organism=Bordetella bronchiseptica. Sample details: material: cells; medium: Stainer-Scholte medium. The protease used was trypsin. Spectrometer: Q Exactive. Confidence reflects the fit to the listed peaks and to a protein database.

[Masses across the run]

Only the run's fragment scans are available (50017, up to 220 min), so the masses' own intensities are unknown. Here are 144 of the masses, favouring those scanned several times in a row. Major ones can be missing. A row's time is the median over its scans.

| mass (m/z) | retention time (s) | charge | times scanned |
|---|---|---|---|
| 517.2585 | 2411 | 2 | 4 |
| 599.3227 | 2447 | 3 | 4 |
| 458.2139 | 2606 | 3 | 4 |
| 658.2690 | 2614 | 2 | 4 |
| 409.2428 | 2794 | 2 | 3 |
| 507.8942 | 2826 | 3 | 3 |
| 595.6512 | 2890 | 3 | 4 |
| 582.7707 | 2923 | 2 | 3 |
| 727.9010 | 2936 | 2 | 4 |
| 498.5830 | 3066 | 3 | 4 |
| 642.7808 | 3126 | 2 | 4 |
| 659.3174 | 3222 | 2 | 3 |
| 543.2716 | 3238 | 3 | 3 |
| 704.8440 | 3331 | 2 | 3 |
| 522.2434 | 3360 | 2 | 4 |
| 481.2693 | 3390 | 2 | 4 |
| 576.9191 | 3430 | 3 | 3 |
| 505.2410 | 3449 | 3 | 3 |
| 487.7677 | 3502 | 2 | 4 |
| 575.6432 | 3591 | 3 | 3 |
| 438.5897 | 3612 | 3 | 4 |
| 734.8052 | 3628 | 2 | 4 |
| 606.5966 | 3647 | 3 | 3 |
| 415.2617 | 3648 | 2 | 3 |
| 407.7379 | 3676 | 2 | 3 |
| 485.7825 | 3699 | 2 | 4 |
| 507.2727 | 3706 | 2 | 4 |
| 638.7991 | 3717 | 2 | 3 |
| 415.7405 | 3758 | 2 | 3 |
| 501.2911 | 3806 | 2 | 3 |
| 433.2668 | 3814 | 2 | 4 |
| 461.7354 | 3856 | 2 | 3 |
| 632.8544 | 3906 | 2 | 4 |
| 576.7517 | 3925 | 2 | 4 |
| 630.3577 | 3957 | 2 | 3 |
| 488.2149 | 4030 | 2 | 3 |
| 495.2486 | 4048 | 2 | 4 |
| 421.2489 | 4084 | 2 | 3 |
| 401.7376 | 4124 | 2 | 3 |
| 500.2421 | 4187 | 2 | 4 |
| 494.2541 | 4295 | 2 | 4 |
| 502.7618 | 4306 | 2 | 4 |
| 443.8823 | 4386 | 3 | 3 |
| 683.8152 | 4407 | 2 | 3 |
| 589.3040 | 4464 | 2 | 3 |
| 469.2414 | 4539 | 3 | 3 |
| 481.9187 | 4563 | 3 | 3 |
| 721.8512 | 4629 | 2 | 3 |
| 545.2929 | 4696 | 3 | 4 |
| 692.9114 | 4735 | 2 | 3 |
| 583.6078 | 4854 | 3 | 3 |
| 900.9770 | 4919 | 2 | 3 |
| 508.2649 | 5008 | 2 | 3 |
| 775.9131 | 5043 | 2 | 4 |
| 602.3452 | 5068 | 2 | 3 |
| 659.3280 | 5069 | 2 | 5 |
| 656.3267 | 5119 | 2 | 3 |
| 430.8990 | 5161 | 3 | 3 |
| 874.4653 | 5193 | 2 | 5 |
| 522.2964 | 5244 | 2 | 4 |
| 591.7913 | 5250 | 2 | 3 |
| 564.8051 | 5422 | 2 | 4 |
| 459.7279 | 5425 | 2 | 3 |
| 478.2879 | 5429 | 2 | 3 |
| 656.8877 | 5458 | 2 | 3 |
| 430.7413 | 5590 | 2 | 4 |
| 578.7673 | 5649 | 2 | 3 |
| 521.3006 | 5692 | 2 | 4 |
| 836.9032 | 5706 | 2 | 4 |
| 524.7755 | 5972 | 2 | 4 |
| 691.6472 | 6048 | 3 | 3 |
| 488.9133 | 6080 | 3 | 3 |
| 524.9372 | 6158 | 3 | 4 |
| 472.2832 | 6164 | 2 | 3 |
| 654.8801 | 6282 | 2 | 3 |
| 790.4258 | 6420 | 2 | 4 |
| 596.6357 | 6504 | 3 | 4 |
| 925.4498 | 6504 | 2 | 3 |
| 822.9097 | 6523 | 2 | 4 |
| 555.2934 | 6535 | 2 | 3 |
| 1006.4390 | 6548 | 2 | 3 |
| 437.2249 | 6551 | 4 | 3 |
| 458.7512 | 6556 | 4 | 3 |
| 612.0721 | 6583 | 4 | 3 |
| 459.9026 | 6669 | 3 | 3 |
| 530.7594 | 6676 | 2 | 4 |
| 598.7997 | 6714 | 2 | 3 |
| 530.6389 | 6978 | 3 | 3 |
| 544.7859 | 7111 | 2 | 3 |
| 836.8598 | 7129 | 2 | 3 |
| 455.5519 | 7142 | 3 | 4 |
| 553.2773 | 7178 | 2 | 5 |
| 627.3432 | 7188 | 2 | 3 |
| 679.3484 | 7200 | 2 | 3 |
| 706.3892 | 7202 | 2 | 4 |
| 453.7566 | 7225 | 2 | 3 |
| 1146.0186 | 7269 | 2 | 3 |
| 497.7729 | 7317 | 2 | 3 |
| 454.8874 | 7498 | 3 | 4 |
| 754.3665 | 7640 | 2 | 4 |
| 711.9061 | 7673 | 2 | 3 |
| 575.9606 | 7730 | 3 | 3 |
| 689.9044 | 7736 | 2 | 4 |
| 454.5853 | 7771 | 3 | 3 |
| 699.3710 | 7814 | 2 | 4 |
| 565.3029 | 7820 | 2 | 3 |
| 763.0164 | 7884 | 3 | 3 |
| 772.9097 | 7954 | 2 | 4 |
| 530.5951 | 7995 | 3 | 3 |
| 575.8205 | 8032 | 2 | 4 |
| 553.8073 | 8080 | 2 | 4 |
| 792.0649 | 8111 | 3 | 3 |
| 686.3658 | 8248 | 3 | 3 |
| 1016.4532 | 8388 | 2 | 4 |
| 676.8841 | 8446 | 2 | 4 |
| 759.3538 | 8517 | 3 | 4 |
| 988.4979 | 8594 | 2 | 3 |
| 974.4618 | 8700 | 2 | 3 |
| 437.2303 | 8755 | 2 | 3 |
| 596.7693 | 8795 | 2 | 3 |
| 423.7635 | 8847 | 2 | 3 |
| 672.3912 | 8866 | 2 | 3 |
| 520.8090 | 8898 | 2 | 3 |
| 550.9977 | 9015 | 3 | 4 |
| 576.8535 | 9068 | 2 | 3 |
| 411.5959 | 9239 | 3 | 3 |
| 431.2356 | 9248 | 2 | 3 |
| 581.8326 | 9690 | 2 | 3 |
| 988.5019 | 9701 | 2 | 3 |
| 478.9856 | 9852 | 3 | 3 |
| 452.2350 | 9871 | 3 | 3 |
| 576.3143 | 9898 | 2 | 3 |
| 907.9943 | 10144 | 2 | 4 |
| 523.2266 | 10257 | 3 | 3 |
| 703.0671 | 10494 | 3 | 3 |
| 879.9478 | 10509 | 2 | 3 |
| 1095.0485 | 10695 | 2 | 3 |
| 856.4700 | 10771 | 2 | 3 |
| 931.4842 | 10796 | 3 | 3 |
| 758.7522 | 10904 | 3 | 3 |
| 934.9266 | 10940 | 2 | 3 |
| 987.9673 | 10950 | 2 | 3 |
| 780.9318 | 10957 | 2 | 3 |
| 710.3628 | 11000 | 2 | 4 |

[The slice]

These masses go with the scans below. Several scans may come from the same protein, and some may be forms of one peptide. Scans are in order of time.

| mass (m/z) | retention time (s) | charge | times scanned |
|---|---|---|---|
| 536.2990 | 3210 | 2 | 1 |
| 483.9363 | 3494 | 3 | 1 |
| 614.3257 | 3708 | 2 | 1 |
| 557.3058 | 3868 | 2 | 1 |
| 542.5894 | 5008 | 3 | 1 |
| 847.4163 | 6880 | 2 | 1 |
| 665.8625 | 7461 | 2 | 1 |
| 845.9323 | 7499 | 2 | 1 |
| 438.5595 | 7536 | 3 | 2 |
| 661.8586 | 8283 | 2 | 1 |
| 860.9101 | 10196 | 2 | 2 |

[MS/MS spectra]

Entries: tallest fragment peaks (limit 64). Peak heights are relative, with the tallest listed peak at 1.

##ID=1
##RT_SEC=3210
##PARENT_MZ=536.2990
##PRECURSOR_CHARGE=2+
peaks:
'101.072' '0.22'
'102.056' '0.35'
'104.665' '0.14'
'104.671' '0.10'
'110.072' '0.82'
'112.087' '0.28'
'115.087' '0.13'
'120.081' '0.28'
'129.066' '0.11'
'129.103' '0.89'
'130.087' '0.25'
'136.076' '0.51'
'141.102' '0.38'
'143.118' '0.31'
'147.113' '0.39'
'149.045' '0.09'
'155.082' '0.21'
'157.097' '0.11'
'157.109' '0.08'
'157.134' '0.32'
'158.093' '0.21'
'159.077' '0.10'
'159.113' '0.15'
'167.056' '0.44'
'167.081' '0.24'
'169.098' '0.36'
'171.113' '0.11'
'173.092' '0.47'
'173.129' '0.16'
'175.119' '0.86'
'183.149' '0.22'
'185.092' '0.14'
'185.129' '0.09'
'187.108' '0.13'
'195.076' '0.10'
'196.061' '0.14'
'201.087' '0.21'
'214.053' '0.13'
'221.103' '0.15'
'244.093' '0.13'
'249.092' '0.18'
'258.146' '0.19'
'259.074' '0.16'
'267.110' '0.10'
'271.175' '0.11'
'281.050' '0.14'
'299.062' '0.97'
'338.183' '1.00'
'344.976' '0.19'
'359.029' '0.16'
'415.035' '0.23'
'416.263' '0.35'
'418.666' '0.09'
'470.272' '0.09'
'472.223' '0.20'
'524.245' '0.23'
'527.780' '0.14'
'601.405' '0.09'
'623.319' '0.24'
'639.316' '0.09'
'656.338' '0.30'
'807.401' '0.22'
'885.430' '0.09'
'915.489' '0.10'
Potential peptides: {"RAELADQLR": "65%"}
Protein: Peptidase (BB0299, A0A0H3LP23), if the peptide is right
Peak annotations: 175.119 is y1, 416.263 is y3, 915.489 is y8, 470.272 is b4, 656.338 is b6, 157.109 is y1-H2O, 158.093 is y1-NH3, 271.175 is y2-NH3, 639.316 is b6-NH3, 527.780 is precursor-NH3^2+, 101.072 is Imm-Q, 102.056 is Imm-E, 112.087 is Imm-R-NH3

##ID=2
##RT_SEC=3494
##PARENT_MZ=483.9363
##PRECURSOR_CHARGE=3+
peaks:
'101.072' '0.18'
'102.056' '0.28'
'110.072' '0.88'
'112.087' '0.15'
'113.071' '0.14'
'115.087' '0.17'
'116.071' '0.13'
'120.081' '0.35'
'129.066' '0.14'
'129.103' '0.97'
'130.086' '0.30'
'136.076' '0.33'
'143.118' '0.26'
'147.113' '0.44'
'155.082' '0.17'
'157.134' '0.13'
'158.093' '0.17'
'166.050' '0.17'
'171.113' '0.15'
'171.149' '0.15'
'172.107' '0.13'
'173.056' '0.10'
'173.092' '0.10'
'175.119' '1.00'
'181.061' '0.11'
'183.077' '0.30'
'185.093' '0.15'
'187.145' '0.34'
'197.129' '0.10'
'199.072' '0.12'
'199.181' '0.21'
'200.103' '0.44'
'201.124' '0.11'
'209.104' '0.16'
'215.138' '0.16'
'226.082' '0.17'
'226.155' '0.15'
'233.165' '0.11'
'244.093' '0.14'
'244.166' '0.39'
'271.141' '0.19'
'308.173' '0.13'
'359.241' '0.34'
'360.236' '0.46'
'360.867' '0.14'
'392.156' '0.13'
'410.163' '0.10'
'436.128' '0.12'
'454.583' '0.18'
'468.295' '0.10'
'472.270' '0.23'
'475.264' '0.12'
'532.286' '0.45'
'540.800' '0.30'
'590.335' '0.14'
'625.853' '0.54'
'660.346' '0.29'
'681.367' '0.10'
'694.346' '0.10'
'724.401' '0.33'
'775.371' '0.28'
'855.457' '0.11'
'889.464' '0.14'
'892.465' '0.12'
Potential peptides: {"AQAVHALREDIAR": "99%"}
Protein: Peptidase (BB0299, A0A0H3LP23)
Peak annotations: 175.119 is y1, 359.241 is y3, 472.270 is y8^2+, 540.800 is y9^2+, 590.335 is y10^2+, 625.853 is y11^2+, 200.103 is b2, 271.141 is b3, 158.093 is y1-NH3, 532.286 is y9-NH3^2+, 681.367 is y12-NH3^2+, 183.077 is b2-NH3, 172.107 is a2, 308.173 is AVH internal, 101.072 is Imm-Q, 102.056 is Imm-E, 110.072 is Imm-H, 112.087 is Imm-R-NH3

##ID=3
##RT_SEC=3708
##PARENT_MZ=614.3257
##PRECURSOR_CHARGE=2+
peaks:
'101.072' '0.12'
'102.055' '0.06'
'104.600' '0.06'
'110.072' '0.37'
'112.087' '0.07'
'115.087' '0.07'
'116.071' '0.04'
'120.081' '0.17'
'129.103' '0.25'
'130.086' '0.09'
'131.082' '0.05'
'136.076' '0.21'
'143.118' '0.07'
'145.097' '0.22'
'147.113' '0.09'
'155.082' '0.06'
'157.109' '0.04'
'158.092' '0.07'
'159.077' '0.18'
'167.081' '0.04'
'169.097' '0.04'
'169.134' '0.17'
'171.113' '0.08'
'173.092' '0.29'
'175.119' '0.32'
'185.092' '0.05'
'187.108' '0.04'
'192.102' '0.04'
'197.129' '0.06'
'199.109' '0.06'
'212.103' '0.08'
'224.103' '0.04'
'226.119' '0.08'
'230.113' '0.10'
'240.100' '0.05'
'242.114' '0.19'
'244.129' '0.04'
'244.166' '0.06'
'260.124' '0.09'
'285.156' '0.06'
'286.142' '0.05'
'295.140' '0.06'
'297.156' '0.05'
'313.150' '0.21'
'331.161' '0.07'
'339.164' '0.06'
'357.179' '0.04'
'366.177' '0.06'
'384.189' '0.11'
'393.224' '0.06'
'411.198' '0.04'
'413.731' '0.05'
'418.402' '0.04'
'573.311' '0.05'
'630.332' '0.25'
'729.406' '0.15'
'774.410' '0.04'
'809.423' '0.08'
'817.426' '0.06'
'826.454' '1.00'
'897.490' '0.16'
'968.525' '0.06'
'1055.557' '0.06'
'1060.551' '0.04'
Potential peptides: {"TASAAPVGGGNGLR": "99%"}
Protein: Peptidase (BB0299, A0A0H3LP23)
Peak annotations: 175.119 is y1, 573.311 is y6, 630.332 is y7, 729.406 is y8, 826.454 is y9, 413.731 is y9^2+, 897.490 is y10, 968.525 is y11, 1055.557 is y12, 173.092 is b2, 260.124 is b3, 331.161 is b4, 157.109 is y1-H2O, 158.092 is y1-NH3, 809.423 is y9-NH3, 155.082 is b2-H2O, 242.114 is b3-H2O, 313.150 is b4-H2O, 384.189 is b5-H2O, 145.097 is a2, 131.082 is AS-CO internal, 143.118 is GL-CO internal, 159.077 is AS internal, 169.097 is AP internal, 169.134 is PV-CO internal, 171.113 is GL internal, 197.129 is PV internal, 212.103 is ASA-H2O internal, 230.113 is ASA internal, 285.156 is NGL internal, 112.087 is Imm-R-NH3

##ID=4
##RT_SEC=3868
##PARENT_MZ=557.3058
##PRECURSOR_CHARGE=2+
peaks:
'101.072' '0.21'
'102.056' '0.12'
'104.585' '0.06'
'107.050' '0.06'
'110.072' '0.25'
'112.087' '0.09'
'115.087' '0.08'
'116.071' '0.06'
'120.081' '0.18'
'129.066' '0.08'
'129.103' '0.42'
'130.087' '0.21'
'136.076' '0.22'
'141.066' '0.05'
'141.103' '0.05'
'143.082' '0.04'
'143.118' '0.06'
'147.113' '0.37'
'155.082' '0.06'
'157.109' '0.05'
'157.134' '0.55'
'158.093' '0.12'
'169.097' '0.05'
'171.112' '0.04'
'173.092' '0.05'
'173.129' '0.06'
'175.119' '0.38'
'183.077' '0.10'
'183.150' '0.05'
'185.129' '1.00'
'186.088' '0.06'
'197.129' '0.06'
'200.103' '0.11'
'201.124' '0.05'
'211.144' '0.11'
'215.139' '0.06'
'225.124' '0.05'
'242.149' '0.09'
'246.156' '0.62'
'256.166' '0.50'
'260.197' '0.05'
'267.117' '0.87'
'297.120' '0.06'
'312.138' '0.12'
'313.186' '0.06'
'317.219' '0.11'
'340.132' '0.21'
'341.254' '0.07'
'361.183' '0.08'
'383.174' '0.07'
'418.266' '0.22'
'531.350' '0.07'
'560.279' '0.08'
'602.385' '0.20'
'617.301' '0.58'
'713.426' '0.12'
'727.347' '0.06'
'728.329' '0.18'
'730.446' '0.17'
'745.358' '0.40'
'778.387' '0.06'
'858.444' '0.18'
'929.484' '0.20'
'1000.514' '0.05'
Potential peptides: {"LAALQGQADAR": "99%"}
Protein: Peptidase (BB0299, A0A0H3LP23)
Peak annotations: 175.119 is y1, 246.156 is y2, 361.183 is y3, 560.279 is y5, 617.301 is y6, 745.358 is y7, 858.444 is y8, 929.484 is y9, 1000.514 is y10, 185.129 is b2, 256.166 is b3, 157.109 is y1-H2O, 158.093 is y1-NH3, 727.347 is y7-H2O, 728.329 is y7-NH3, 157.134 is a2, 115.087 is AA-CO internal, 143.082 is AA internal, 186.088 is QG internal, 200.103 is QA internal, 242.149 is LQ internal, 313.186 is ALQ internal, 101.072 is Imm-Q, 112.087 is Imm-R-NH3

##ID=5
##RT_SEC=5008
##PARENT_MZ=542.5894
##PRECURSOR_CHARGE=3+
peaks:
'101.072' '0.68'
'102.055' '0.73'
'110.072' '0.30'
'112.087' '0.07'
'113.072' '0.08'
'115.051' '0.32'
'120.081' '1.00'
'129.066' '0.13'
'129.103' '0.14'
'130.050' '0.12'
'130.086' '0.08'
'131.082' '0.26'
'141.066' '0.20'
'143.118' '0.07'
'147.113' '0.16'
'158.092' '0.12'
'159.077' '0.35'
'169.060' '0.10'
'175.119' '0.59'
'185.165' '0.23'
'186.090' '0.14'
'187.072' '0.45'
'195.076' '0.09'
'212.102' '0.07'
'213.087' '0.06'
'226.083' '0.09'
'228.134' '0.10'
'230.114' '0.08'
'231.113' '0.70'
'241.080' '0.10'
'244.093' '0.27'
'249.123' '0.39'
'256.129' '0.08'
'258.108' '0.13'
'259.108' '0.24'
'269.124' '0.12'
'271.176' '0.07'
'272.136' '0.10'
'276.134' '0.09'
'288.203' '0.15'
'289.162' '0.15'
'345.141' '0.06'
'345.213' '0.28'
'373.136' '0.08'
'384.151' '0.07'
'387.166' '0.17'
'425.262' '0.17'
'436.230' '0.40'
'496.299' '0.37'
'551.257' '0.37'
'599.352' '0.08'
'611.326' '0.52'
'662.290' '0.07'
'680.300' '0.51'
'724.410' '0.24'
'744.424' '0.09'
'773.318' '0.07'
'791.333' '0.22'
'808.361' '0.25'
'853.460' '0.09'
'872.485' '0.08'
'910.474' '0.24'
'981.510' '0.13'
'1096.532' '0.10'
Potential peptides: {"GGEGTQDAGEIDAHLR": "99%"}
Protein: Transcription antitermination protein NusB (nusB, Q7WNT2)
Peak annotations: 175.119 is y1, 288.203 is y2, 425.262 is y3, 496.299 is y4, 611.326 is y5, 724.410 is y6, 853.460 is y7, 910.474 is y8, 981.510 is y9, 1096.532 is y10, 115.051 is b2, 244.093 is b3, 158.092 is y1-NH3, 271.176 is y2-NH3, 226.083 is b3-H2O, 384.151 is b5-H2O, 258.108 is AGE internal, 345.141 is TQD internal, 373.136 is DAGE internal, 101.072 is Imm-Q, 102.055 is Imm-E, 110.072 is Imm-H, 112.087 is Imm-R-NH3
Likely interfering peptide: EFQEDFNR (2+), giving 289.162 is y2, 436.230 is y3, 551.257 is y4, 680.300 is y5, 808.361 is y6

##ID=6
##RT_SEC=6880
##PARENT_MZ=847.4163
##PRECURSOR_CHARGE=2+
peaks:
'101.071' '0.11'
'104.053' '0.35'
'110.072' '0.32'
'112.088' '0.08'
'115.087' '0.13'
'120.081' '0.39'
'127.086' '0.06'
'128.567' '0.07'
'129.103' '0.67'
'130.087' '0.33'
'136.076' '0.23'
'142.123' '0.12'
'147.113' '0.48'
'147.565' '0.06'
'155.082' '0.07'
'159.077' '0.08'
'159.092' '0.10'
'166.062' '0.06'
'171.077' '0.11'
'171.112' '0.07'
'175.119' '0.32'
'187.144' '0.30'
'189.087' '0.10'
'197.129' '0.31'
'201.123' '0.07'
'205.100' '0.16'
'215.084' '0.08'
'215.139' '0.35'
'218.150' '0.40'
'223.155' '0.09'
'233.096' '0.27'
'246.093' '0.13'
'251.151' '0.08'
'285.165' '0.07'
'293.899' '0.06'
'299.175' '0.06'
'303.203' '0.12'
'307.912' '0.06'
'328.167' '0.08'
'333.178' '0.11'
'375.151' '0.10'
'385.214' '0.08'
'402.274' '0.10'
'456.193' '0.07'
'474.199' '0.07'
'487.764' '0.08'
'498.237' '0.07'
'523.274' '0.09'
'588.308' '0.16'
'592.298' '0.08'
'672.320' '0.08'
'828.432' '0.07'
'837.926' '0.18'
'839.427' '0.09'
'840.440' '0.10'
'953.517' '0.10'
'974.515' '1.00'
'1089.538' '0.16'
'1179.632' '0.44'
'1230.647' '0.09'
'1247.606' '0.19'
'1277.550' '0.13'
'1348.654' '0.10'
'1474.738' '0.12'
Potential peptides: {"ITMTSADPGTTSEVGVK": "99%"}
Protein: Tripartite tricarboxylate transporter family receptor (L490_3516, A0ABR4RJ64)
Peak annotations: 147.113 is y1, 303.203 is y3, 402.274 is y4, 974.515 is y10, 487.764 is y10^2+, 1089.538 is y11, 1247.606 is y13, 1348.654 is y14, 215.139 is b2, 129.103 is y1-H2O, 130.087 is y1-NH3, 197.129 is b2-H2O, 328.167 is b3-H2O, 187.144 is a2, 375.151 is TSAD internal, 104.053 is Imm-M

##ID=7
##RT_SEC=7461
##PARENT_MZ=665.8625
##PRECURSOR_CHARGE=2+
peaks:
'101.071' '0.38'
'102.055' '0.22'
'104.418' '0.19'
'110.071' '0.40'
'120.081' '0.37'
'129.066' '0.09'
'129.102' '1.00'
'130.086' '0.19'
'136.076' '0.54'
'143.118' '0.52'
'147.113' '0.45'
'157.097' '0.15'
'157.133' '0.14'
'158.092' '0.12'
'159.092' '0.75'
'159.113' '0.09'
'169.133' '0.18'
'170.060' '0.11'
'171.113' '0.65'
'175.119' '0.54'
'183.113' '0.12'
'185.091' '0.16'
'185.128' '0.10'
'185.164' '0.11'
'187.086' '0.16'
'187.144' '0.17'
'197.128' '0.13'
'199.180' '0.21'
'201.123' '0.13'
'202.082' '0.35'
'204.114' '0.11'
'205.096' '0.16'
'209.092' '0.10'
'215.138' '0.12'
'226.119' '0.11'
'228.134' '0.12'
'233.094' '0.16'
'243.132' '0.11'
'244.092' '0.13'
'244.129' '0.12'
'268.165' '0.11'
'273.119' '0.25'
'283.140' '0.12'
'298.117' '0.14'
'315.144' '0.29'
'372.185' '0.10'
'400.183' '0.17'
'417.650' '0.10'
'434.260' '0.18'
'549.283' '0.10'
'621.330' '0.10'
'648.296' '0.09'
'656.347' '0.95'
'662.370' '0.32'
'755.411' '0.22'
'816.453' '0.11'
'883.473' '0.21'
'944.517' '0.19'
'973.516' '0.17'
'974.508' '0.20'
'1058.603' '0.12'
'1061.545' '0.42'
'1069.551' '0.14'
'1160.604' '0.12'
Potential peptides: {"VAVGDQVLDTSVK": "99%"}
Protein: ATP synthase subunit delta (atpH, Q7WEM6)
Peak annotations: 147.113 is y1, 434.260 is y4, 549.283 is y5, 662.370 is y6, 1061.545 is y10, 1160.604 is y11, 171.113 is b2, 129.102 is y1-H2O, 130.086 is y1-NH3, 143.118 is a2, 101.071 is Imm-Q
Likely interfering peptide: EMWQVPNAQAR (2+), giving 175.119 is y1, 656.347 is y6, 755.411 is y7, 883.473 is y8, 1069.551 is y9

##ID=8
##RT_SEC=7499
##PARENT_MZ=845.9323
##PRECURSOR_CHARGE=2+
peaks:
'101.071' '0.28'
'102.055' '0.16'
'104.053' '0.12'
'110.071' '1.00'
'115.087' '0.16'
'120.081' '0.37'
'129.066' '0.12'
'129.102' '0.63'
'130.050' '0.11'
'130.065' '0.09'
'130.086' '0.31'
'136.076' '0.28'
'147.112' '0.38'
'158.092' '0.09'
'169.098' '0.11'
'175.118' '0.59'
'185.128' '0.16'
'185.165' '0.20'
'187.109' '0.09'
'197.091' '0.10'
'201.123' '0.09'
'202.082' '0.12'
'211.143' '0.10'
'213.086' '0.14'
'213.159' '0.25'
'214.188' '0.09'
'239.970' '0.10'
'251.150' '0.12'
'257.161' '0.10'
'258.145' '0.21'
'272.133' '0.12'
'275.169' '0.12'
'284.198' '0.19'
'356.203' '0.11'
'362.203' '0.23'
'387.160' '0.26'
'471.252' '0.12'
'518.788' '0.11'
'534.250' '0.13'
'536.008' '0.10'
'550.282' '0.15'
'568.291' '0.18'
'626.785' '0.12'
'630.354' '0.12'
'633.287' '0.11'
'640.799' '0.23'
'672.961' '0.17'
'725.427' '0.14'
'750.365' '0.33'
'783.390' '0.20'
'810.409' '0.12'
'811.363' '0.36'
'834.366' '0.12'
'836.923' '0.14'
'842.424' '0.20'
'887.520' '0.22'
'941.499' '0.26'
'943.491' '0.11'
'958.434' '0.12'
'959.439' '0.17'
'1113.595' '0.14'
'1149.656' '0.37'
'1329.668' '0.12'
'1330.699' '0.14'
Potential peptides: {"RDDIQTLVAETSSQK": "99%"}
Protein: Peptidase (BB0299, A0A0H3LP23)
Peak annotations: 147.112 is y1, 275.169 is y2, 362.203 is y3, 550.282 is y5, 750.365 is y7, 272.133 is b2, 387.160 is b3, 842.424 is b7, 941.499 is b8, 471.252 is b8^2+, 1329.668 is b12, 129.102 is y1-H2O, 130.086 is y1-NH3, 257.161 is y2-H2O, 258.145 is y2-NH3, 836.923 is precursor-H2O^2+, 284.198 is LVA internal, 101.071 is Imm-Q, 102.055 is Imm-E

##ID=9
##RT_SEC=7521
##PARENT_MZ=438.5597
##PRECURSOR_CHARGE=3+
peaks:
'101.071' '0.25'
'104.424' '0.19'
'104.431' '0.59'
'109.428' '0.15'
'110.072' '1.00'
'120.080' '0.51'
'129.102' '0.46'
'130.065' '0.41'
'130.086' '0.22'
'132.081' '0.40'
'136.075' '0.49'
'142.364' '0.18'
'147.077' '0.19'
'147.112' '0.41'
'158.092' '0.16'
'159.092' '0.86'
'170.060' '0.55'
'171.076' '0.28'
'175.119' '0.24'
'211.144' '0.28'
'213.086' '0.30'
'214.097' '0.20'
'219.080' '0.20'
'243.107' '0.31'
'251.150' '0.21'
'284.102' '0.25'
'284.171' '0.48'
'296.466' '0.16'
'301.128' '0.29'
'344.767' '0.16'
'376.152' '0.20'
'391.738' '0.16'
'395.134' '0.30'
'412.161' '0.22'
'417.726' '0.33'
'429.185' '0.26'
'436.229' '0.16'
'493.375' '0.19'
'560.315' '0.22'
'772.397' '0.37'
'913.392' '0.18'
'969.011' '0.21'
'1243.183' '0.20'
Potential peptides: {"WNQIPDYLHK": "99%"}
Protein: 2,4-dihydroxyhept-2-ene-1,7-dioic acid aldolase (hpaI, A0ABR4R855)
Peak annotations: 147.112 is y1, 284.171 is y2, 560.315 is y4, 772.397 is y6, 301.128 is b2, 429.185 is b3, 129.102 is y1-H2O, 130.086 is y1-NH3, 284.102 is b2-NH3, 412.161 is b3-NH3, 376.152 is PDY internal, 101.071 is Imm-Q, 110.072 is Imm-H, 136.075 is Imm-Y, 159.092 is Imm-W

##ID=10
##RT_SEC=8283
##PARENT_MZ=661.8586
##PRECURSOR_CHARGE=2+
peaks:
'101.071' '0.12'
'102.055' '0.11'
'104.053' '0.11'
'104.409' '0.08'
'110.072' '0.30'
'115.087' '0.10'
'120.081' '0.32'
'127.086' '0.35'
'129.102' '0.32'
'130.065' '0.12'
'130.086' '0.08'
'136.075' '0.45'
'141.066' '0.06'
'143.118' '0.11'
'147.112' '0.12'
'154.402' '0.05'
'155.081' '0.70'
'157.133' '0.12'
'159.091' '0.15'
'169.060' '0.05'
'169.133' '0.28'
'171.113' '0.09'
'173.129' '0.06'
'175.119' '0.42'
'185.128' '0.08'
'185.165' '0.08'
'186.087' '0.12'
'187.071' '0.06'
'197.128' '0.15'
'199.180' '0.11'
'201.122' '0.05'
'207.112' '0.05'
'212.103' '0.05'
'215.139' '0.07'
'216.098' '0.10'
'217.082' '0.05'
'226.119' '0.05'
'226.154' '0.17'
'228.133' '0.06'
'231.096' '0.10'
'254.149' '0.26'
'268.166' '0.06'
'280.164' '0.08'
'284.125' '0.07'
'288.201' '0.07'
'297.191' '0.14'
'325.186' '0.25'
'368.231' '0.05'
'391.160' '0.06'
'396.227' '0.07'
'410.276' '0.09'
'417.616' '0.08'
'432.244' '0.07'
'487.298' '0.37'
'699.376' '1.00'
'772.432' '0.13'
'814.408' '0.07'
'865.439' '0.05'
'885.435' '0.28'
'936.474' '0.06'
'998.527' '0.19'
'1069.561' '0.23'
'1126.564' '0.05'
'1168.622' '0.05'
Potential peptides: {"GPVALADPDAAGLR": "99%"}
Protein: Peptidase (BB0299, A0A0H3LP23)
Peak annotations: 175.119 is y1, 288.201 is y2, 487.298 is y5, 699.376 is y7, 814.408 is y8, 885.435 is y9, 998.527 is y10, 1069.561 is y11, 1168.622 is y12, 155.081 is b2, 254.149 is b3, 325.186 is b4, 127.086 is a2, 226.154 is a3, 297.191 is a4, 143.118 is VA-CO internal, 157.133 is AL-CO internal, 169.133 is PV-CO internal, 171.113 is VA internal, 185.128 is AL internal, 187.071 is AD internal, 197.128 is PV internal, 268.166 is PVA internal, 284.125 is ADP internal

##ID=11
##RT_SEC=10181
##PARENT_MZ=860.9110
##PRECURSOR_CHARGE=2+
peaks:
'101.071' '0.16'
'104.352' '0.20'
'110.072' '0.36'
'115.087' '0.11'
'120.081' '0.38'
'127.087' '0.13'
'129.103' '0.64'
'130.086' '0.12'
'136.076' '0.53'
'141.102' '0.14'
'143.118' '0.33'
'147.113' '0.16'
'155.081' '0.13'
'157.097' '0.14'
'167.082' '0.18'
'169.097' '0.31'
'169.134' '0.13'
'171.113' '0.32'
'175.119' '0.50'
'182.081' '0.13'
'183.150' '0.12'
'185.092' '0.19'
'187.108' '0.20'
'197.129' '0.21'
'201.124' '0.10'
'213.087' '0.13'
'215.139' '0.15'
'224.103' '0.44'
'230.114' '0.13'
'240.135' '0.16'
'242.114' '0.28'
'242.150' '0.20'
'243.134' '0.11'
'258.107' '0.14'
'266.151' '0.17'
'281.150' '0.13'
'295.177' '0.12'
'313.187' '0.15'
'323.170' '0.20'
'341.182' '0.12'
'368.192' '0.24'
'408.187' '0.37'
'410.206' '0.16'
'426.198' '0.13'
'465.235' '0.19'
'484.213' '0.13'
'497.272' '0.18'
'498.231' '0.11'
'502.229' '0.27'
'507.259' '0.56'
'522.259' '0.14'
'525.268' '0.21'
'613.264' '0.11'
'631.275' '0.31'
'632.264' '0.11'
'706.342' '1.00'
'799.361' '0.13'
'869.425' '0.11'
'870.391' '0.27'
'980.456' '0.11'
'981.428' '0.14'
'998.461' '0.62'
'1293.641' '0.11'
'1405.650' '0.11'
Potential peptides: {"QFKDEPAAQPSGPSVY": "85%"}
Protein: 2,4-dihydroxyhept-2-ene-1,7-dioic acid aldolase (hpaI, A0ABR4R855)
Peak annotations: 182.081 is y1, 281.150 is y2, 465.235 is y4, 522.259 is y5, 706.342 is y7, 502.229 is b4-NH3, 631.275 is b5-NH3, 799.361 is b7-NH3, 869.425 is b8-H2O, 998.461 is b9-NH3, 101.071 is a1, 224.103 is PSG-H2O internal, 240.135 is PAA internal, 242.114 is PSG internal, 341.182 is GPSV internal, 368.192 is PAAQ internal, 426.198 is PSGPS internal, 525.268 is PSGPSV internal, 120.081 is Imm-F, 136.076 is Imm-Y

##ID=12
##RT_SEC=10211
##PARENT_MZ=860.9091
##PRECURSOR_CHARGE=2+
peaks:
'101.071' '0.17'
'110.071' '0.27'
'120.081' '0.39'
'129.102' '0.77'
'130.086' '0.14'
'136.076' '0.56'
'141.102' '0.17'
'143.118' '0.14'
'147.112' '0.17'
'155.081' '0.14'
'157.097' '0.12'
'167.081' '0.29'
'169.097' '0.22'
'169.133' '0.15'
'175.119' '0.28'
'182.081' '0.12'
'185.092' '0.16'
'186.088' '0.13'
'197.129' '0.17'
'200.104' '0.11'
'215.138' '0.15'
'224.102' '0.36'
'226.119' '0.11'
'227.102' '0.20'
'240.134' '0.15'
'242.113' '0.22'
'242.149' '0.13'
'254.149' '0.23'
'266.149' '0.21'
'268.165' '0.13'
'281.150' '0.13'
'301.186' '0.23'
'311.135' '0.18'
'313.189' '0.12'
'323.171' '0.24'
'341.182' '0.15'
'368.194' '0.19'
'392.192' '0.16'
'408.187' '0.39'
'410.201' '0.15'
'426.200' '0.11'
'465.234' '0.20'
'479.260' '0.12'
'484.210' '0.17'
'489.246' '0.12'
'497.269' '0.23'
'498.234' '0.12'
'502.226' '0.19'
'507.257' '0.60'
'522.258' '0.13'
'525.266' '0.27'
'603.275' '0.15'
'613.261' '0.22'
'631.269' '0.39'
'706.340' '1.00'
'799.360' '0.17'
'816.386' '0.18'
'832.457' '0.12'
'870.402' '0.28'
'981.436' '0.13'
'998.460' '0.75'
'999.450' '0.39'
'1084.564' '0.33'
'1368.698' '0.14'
The same precursor as scan 11. Recurring here: scan 11's y1, y2, y4, y5 and y7.
Potential peptides: {"QFKDEPAAQPSGPSVY": "80%"}
Protein: 2,4-dihydroxyhept-2-ene-1,7-dioic acid aldolase (hpaI, A0ABR4R855), if the peptide is right
Peak annotations: 182.081 is y1, 281.150 is y2, 465.234 is y4, 522.258 is y5, 706.340 is y7, 816.386 is b7, 502.226 is b4-NH3, 631.269 is b5-NH3, 799.360 is b7-NH3, 870.402 is b8-NH3, 998.460 is b9-NH3, 101.071 is a1, 224.102 is PSG-H2O internal, 240.134 is PAA internal, 242.113 is PSG internal, 341.182 is GPSV internal, 368.194 is PAAQ internal, 426.200 is PSGPS internal, 525.266 is PSGPSV internal, 120.081 is Imm-F, 136.076 is Imm-Y

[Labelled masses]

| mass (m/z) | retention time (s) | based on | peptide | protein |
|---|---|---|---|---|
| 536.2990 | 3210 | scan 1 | RAELADQLR (uncertain) | Peptidase (A0A0H3LP23), if the peptide is right |
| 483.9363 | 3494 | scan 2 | AQAVHALREDIAR | Peptidase (A0A0H3LP23) |
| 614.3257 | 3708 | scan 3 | TASAAPVGGGNGLR | Peptidase (A0A0H3LP23) |
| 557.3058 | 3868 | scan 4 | LAALQGQADAR | Peptidase (A0A0H3LP23) |
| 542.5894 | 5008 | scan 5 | GGEGTQDAGEIDAHLR | nusB |
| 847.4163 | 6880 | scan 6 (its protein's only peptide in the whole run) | ITMTSADPGTTSEVGVK | Tripartite tricarboxylate transporter family receptor (A0ABR4RJ64) (rests on one peptide) |
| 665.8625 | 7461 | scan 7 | VAVGDQVLDTSVK | atpH |
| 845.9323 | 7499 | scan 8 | RDDIQTLVAETSSQK | Peptidase (A0A0H3LP23) |
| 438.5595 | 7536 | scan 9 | WNQIPDYLHK | hpaI |
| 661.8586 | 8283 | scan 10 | GPVALADPDAAGLR | Peptidase (A0A0H3LP23) |
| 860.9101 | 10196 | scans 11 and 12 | QFKDEPAAQPSGPSVY | hpaI |

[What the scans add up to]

- Scans 2, 3, 4, 8 and 10: 5 peptides of Peptidase (BB0299, A0A0H3LP23). These scans cover residues 156-194, 332-345 and 384-397 of its 521 residues. Scan 1 may belong here too.
- Scans 9 and 11: 2 peptides of 2,4-dihydroxyhept-2-ene-1,7-dioic acid aldolase (hpaI, A0ABR4R855). These scans cover residues 131-140 and 252-267 of its 267 residues. Scan 12 may belong here too.